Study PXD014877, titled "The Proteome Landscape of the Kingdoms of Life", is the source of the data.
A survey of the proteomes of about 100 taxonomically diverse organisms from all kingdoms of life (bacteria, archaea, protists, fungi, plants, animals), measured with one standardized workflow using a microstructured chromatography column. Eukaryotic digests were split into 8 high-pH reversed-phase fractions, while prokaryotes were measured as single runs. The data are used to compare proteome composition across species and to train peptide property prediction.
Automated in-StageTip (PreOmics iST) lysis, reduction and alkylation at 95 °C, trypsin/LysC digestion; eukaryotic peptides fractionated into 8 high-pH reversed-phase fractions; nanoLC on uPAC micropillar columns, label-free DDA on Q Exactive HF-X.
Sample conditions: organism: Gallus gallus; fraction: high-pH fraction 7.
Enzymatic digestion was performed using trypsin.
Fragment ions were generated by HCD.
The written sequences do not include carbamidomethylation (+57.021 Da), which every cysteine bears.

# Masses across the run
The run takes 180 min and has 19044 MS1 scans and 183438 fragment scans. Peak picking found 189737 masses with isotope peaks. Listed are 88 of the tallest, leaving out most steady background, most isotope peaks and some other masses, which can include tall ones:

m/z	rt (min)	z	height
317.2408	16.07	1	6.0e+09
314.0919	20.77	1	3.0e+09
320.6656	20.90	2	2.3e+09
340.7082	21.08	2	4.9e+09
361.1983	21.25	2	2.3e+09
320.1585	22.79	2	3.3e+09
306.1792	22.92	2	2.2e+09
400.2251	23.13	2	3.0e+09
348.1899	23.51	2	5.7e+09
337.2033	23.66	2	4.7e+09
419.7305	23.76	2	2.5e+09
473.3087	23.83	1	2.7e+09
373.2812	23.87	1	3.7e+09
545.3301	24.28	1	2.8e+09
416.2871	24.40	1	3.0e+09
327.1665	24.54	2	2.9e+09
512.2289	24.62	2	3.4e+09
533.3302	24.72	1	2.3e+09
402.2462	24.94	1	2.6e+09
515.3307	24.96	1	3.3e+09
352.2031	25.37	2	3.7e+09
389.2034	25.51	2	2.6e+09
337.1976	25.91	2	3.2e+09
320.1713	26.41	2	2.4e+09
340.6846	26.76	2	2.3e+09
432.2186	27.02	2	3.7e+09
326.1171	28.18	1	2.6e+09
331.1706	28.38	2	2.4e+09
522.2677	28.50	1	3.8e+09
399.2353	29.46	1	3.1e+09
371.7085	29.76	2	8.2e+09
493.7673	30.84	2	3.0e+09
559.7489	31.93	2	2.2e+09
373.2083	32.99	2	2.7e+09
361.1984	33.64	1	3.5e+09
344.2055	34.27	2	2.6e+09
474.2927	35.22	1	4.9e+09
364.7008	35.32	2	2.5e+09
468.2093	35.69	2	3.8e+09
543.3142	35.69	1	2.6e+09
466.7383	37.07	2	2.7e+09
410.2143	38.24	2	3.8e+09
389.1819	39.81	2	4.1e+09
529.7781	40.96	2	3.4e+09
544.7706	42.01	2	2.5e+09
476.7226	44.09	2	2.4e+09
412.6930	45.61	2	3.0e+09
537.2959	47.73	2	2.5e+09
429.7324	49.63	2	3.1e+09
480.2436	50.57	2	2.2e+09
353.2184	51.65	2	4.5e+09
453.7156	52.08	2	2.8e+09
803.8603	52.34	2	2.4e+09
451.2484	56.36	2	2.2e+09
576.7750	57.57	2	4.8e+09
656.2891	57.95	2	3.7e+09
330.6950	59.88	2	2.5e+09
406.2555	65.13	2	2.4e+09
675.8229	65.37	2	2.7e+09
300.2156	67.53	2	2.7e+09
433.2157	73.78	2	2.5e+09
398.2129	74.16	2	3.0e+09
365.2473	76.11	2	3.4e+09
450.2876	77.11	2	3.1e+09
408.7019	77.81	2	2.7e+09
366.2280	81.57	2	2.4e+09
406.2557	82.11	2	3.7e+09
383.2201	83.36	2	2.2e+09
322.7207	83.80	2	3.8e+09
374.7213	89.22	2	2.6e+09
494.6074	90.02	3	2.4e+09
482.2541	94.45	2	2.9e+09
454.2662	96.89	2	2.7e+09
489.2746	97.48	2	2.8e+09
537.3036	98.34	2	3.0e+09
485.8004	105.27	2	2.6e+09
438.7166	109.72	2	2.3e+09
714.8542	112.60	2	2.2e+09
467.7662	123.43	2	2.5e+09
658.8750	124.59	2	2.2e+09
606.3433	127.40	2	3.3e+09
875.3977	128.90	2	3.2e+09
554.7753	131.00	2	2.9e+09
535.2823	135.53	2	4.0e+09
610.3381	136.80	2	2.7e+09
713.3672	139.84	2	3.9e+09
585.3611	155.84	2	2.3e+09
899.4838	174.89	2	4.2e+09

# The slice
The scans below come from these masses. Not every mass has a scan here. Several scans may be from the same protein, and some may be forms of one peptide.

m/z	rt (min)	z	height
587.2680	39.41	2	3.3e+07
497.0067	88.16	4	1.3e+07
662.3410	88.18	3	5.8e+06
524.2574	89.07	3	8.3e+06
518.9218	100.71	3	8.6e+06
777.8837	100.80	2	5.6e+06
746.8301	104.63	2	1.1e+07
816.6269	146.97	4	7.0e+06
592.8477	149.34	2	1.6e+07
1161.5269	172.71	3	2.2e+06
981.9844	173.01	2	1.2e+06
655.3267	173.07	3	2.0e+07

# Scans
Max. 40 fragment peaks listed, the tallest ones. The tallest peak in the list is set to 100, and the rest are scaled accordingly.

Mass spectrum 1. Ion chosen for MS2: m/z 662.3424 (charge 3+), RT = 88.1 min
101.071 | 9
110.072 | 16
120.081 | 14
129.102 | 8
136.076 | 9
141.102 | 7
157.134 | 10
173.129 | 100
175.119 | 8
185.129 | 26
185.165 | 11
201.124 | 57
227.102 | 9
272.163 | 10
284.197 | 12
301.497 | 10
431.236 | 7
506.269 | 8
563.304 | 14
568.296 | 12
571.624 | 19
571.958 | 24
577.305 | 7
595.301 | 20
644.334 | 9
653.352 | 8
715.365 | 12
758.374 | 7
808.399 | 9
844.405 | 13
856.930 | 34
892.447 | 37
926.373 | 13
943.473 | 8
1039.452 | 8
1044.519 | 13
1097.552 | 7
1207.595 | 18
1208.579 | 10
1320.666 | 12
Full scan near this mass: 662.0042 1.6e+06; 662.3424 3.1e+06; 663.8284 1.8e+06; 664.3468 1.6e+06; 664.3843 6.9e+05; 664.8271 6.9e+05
Candidates, best first: {"TVAPTGHLYTVEFHQQR picked at isotope +1": "99%"}
From: tRNA (adenine(58)-N(1))-methyltransferase catalytic subunit TRMT61A (TRMT61A, F1NZ19)
Peak identities: immonium Q 101.071 | immonium H 110.072 | immonium F 120.081 | immonium Y 136.076 | a(2) 173.129 | y(1) 175.119 | b(2) 201.124 | b(3) 272.163 | y(3) 431.236 | int. PTGHL 506.269 | y(4) 568.296 | y(14)+++ 571.624 | y(14)+++ isotope 571.958 | y(15)+++ 595.301 | y(5) 715.365 | y(13)++ 808.399 | y(6) 844.405 | y(14)++ 856.930 | y(15)++ 892.447 | y(7) 943.473 | y(8) 1044.519 | y(9) 1207.595 | y(10) 1320.666

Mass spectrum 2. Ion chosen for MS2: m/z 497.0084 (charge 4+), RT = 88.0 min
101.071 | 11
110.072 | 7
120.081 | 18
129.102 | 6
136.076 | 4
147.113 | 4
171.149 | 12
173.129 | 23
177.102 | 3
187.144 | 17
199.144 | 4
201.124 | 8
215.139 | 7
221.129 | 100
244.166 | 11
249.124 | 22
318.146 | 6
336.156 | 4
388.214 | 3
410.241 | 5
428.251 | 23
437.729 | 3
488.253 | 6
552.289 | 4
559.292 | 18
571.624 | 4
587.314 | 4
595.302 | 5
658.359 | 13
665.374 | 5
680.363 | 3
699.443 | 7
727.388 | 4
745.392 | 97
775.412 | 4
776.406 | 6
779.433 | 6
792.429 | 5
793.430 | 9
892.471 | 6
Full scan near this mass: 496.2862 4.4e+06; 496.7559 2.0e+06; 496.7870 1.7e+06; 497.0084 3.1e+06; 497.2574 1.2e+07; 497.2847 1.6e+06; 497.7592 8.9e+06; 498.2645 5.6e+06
Candidates, best first: unknown

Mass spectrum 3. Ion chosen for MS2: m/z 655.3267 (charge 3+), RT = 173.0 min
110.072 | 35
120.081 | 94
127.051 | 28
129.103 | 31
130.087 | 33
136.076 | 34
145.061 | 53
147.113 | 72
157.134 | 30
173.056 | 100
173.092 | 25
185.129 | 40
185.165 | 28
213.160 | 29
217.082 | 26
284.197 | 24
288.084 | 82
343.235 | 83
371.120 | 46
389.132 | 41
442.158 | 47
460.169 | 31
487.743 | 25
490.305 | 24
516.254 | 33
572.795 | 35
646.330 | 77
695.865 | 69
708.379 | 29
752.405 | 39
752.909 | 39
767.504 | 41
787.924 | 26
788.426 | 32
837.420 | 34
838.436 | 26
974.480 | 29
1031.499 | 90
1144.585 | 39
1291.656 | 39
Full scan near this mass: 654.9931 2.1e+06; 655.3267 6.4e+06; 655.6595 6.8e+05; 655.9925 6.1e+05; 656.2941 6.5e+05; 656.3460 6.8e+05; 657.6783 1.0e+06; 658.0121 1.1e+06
Candidates, best first: {"DGDTAIVFLGHESMFPVK picked at isotope +1": "99%"}
From: tRNA (adenine(58)-N(1))-methyltransferase catalytic subunit TRMT61A (TRMT61A, F1NZ19)
Peak identities: immonium H 110.072 | immonium F 120.081 | y(1)-H2O 129.103 | y(1)-NH3 130.087 | a(2) 145.061 | y(1) 147.113 | int. AI-CO 157.134 | b(2) 173.056 | int. TA 173.092 | int. AI 185.129 | int. IV-CO 185.165 | int. IV 213.160 | int. DT 217.082 | int. AIV 284.197 | b(3) 288.084 | y(3) 343.235 | b(4)-H2O 371.120 | b(4) 389.132 | b(5)-H2O 442.158 | b(5) 460.169 | y(8)++ 487.743 | y(4) 490.305 | y(9)++ 516.254 | y(10)++ 572.795 | y(11)++ 646.330 | y(12)++ 695.865 | y(6) 708.379 | y(13)++ 752.405 | y(13)++ isotope 752.909 | y(14)++ 787.924 | y(14)++ isotope 788.426 | y(7) 837.420 | y(8) 974.480 | y(9) 1031.499 | y(10) 1144.585 | y(11) 1291.656

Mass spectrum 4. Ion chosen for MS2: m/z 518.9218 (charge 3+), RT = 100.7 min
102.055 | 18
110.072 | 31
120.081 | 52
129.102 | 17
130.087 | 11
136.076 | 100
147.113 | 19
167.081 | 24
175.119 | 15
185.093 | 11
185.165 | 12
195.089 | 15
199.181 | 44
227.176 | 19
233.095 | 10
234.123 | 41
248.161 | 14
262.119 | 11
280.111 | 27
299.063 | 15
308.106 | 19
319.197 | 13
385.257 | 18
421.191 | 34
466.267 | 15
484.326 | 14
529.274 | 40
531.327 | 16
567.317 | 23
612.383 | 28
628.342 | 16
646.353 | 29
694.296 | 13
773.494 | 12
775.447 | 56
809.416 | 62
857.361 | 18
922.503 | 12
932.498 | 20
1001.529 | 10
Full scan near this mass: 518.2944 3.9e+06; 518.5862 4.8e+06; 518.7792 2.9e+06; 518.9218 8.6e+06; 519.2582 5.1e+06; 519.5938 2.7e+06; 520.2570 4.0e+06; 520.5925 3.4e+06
Candidates, best first: {"EMVGHTGYLTFATK": "90%"}
From: tRNA (adenine(58)-N(1))-methyltransferase catalytic subunit TRMT61A (TRMT61A, F1NZ19)
Peak identities: a(1) 102.055 | immonium H 110.072 | immonium F 120.081 | y(1)-H2O 129.102 | y(1)-NH3 130.087 | immonium Y 136.076 | y(1) 147.113 | a(2) 233.095 | y(2) 248.161 | y(3) 319.197 | y(4) 466.267 | y(5) 567.317 | b(7)-H2O 694.296 | b(8)-H2O 857.361 | y(9) 1001.529

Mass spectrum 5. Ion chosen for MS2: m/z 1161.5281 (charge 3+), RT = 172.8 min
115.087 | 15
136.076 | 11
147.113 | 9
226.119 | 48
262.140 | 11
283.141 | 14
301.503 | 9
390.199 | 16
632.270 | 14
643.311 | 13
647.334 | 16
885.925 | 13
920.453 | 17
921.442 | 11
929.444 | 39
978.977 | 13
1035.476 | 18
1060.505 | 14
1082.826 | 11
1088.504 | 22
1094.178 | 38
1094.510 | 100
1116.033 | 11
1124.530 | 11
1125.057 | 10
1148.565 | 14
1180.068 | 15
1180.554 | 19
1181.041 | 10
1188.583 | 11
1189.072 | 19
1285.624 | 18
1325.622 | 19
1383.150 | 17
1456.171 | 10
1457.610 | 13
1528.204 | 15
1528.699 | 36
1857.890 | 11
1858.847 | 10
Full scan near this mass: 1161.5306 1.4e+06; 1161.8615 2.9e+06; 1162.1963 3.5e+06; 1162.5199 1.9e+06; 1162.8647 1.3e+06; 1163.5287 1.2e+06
Candidates, best first: {"DSPQGSFDCIQQYVSSNGNIHLDCLGSIQDK": "99%"}
From: Elongation factor for RNA polymerase II (ELL, Q5ZLS5)
Peak identities: immonium Y 136.076 | y(1) 147.113 | int. PQ 226.119 | y(2) 262.140 | int. PQG 283.141 | y(3) 390.199 | int. PQGSFD 632.270 | y(11)++ 643.311 | y(6) 647.334 | y(16)++ 885.925 | y(8) 920.453 | y(17)++ 929.444 | y(18)++ 978.977 | y(9) 1035.476 | y(19)++ 1060.505 | y(29)+++ 1094.178 | y(29)+++ isotope 1094.510 | y(20)-NH3++ 1116.033 | y(20)++ 1124.530 | y(10) 1148.565 | y(21)-NH3++ 1180.068 | y(21)++ 1188.583 | y(11) 1285.624 | y(25)++ 1456.171 | y(27)++ 1528.204 | y(27)++ isotope 1528.699 | y(17) 1857.890

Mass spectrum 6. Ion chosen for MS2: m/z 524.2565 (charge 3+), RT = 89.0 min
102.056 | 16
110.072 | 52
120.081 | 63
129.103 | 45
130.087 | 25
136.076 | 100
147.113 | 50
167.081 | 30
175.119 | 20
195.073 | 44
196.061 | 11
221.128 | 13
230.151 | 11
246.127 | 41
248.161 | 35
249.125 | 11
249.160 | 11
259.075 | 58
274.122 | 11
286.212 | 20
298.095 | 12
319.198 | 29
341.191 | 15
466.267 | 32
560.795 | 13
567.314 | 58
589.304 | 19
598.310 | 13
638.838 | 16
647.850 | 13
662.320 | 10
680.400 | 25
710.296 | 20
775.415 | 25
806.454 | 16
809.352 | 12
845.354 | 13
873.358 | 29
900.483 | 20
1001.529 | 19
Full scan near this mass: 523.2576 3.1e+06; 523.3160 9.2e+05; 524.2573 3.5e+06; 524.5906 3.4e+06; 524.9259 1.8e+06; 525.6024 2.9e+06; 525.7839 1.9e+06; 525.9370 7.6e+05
Relative to scan 4, this peptide measures about 16.00 Da heavier. Recurring here: that scan's y(1), y(2), y(3), y(4), y(5) and y(9).
Candidates, best first: {"EM(ox)VGHTGYLTFATK": "99%"}
From: tRNA (adenine(58)-N(1))-methyltransferase catalytic subunit TRMT61A (TRMT61A, F1NZ19)
Peak identities: a(1) 102.056 | immonium H 110.072 | immonium F 120.081 | y(1)-H2O 129.103 | y(1)-NH3 130.087 | immonium Y 136.076 | y(1) 147.113 | int. TF-CO 221.128 | y(2)-H2O 230.151 | y(2) 248.161 | int. TF 249.125 | b(2)-H2O 259.075 | y(3) 319.198 | y(4) 466.267 | y(10)-H2O++ 560.795 | y(5) 567.314 | y(11)-H2O++ 589.304 | y(11)++ 598.310 | y(12)-H2O++ 638.838 | y(12)++ 647.850 | y(6) 680.400 | b(7)-H2O 710.296 | b(8)-H2O 873.358 | y(8) 900.483 | y(9) 1001.529

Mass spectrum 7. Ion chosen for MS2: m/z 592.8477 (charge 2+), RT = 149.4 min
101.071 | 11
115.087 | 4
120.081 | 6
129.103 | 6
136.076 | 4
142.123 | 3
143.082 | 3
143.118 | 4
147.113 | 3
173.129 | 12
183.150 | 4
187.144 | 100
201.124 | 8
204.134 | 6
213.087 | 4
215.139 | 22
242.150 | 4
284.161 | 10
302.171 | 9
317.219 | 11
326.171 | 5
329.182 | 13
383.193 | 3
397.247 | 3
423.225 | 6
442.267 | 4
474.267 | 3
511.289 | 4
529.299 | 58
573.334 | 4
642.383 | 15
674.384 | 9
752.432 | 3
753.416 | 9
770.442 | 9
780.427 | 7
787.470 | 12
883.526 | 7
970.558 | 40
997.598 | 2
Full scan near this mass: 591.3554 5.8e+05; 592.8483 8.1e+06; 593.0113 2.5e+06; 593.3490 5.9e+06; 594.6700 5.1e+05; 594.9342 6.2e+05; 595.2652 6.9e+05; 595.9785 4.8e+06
Candidates, best first: {"TISLQIPDLGK": "99%"}
From: tRNA (adenine(58)-N(1))-methyltransferase catalytic subunit TRMT61A (TRMT61A, F1NZ19)
Peak identities: immonium Q 101.071 | y(1)-H2O 129.103 | y(1) 147.113 | int. IS-CO 173.129 | a(2) 187.144 | int. IS 201.124 | y(2) 204.134 | int. PD 213.087 | b(2) 215.139 | int. LQ 242.150 | b(3)-H2O 284.161 | b(3) 302.171 | y(3) 317.219 | int. IPD 326.171 | int. SLQ 329.182 | int. PDLG 383.193 | b(4)-H2O 397.247 | y(8)++ 442.267 | y(5)-H2O 511.289 | y(5) 529.299 | y(6) 642.383 | y(7)-H2O 752.432 | y(7)-NH3 753.416 | y(7) 770.442 | y(8) 883.526 | y(9) 970.558
Probable second peptide in the scan: AASKPPLDPIITVEGLR, 3+, precursor 593.01. Ions: b(2) 143.082 | y(4) 474.267 | y(5) 573.334 | y(6) 674.384 | b(8) 780.427 | y(7) 787.470

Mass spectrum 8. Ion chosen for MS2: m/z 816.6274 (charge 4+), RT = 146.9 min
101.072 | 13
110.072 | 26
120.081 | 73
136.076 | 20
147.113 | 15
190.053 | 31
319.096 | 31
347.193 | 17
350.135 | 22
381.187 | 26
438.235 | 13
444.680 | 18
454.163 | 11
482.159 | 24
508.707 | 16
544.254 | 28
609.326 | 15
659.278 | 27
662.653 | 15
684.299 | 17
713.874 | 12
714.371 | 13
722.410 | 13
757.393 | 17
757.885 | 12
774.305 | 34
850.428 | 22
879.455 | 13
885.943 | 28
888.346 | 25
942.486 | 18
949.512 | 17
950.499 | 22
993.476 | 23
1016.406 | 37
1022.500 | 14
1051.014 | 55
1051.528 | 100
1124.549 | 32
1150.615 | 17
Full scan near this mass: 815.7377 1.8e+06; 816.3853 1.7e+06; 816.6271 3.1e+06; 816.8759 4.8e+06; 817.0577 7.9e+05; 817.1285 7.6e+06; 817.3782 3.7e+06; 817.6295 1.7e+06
Candidates, best first: {"HGSVYDDNQFGCLAWSHSETHLLYVAEK": "99%"}
From: Acylamino-acid-releasing enzyme (APEH, A0A8V1A3L3)
Peak identities: immonium Q 101.072 | immonium H 110.072 | immonium F 120.081 | immonium Y 136.076 | y(1) 147.113 | y(3) 347.193 | b(4) 381.187 | b(8)++ 444.680 | b(9)++ 508.707 | b(5) 544.254 | y(5) 609.326 | b(6) 659.278 | y(12)++ 713.874 | y(12)++ isotope 714.371 | y(6) 722.410 | y(13)++ 757.393 | b(7) 774.305 | y(14)++ 850.428 | y(15)++ 885.943 | b(8) 888.346 | y(16)++ 942.486 | b(9) 1016.406 | y(17)++ 1022.500 | y(18)++ 1051.014 | y(19)++ 1124.549

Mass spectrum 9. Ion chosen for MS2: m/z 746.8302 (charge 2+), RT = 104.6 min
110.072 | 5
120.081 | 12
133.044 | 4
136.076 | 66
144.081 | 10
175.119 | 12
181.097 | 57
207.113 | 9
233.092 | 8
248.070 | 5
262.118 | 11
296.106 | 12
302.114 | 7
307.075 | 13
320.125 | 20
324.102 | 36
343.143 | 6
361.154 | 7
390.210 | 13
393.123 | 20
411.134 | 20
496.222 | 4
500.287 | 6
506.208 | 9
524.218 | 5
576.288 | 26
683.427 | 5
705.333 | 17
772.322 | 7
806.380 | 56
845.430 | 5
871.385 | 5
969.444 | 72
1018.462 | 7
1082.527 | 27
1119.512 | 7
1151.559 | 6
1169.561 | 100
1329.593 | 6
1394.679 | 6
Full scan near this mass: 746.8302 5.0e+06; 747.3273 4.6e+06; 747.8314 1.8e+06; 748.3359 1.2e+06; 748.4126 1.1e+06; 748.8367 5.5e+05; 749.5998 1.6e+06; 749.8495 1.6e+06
Candidates, best first: {"YCSLYTEWSQR": "99%"}
From: Acylamino-acid-releasing enzyme (APEH, A0A8V1A3L3)
Peak identities: immonium C(cam) 133.044 | immonium Y 136.076 | y(1) 175.119 | int. CS 248.070 | a(2) 296.106 | b(2) 324.102 | int. CSL-H2O 343.143 | int. CSL 361.154 | y(3) 390.210 | b(3)-H2O 393.123 | b(3) 411.134 | a(4) 496.222 | b(4)-H2O 506.208 | b(4) 524.218 | y(4) 576.288 | y(5) 705.333 | y(6) 806.380 | y(7) 969.444 | y(8) 1082.527 | y(9)-H2O 1151.559 | y(9) 1169.561 | y(10) 1329.593

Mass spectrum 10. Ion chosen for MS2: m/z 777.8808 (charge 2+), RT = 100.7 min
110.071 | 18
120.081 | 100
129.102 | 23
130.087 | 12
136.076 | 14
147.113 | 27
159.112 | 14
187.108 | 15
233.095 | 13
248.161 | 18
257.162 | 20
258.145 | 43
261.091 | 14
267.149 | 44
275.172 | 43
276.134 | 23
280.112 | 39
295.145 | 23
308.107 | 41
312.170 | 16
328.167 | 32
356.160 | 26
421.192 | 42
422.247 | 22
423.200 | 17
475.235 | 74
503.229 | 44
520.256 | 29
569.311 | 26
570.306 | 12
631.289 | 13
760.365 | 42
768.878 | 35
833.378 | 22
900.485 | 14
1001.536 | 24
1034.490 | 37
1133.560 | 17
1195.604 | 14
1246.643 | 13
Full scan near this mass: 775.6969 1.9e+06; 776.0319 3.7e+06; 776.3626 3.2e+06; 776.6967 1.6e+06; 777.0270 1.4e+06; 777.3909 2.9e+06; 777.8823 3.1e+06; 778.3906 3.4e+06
Same neutral mass as scan 4, at another charge and at about the same time. Shared peaks include that scan's y(1), y(2) and y(9).
Candidates, best first: {"EMVGHTGYLTFATK": "90%"}
From: tRNA (adenine(58)-N(1))-methyltransferase catalytic subunit TRMT61A (TRMT61A, F1NZ19)
Peak identities: immonium H 110.071 | immonium F 120.081 | y(1)-H2O 129.102 | y(1)-NH3 130.087 | immonium Y 136.076 | y(1) 147.113 | a(2) 233.095 | y(2) 248.161 | b(2) 261.091 | precursor-H2O++ 768.878 | y(8) 900.485 | y(9) 1001.536 | y(11) 1195.604

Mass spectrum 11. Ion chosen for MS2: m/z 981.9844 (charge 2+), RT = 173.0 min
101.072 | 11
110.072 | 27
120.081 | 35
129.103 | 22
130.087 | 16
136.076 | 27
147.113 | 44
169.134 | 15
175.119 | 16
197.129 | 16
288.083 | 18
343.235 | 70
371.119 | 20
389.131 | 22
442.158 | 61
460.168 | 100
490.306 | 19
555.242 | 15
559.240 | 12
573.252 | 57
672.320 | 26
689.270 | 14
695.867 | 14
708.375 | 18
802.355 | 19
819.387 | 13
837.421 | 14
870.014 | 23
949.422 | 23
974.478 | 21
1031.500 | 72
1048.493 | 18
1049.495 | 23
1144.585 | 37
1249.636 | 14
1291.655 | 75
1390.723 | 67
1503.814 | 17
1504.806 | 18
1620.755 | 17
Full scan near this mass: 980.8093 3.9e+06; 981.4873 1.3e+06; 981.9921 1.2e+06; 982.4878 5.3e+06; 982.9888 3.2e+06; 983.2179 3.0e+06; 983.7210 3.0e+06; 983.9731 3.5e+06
Candidates, best first: {"DGDTAIVFLGHESMFPVK": "99%"}
From: tRNA (adenine(58)-N(1))-methyltransferase catalytic subunit TRMT61A (TRMT61A, F1NZ19)
Peak identities: immonium H 110.072 | immonium F 120.081 | y(1)-H2O 129.103 | y(1)-NH3 130.087 | y(1) 147.113 | int. PV-CO 169.134 | int. PV 197.129 | b(3) 288.083 | y(3) 343.235 | b(4)-H2O 371.119 | b(4) 389.131 | b(5)-H2O 442.158 | b(5) 460.168 | y(4) 490.306 | b(6)-H2O 555.242 | b(6) 573.252 | b(7) 672.320 | y(12)++ 695.867 | y(6) 708.375 | b(8) 819.387 | y(7) 837.421 | y(8) 974.478 | y(9) 1031.500 | y(10) 1144.585 | y(11) 1291.655 | y(12) 1390.723 | y(13) 1503.814 | y(13) isotope 1504.806 | b(15) 1620.755

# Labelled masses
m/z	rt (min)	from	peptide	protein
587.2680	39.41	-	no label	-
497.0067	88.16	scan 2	no label	-
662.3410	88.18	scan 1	TVAPTGHLYTVEFHQQR picked at isotope +1	TRMT61A
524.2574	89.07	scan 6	EM(ox)VGHTGYLTFATK	TRMT61A
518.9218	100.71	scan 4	EMVGHTGYLTFATK	TRMT61A
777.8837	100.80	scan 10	EMVGHTGYLTFATK	TRMT61A
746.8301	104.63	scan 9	YCSLYTEWSQR	APEH
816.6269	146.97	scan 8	HGSVYDDNQFGCLAWSHSETHLLYVAEK	APEH
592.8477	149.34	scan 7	TISLQIPDLGK	TRMT61A
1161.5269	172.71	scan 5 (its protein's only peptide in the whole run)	DSPQGSFDCIQQYVSSNGNIHLDCLGSIQDK	ELL (rests on one peptide)
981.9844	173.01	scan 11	DGDTAIVFLGHESMFPVK	TRMT61A
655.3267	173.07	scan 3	DGDTAIVFLGHESMFPVK picked at isotope +1	TRMT61A

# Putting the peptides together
- Scans 1, 3, 4, 6, 7, 10 and 11: 4 peptides of tRNA (adenine(58)-N(1))-methyltransferase catalytic subunit TRMT61A (TRMT61A, F1NZ19). These scans cover residues 12-29, 124-140, 242-252 and 292-305 of its 308 residues.
- Scans 8 and 9: 2 peptides of Acylamino-acid-releasing enzyme (APEH, A0A8V1A3L3). These scans cover residues 42-52 and 142-169 of its 742 residues.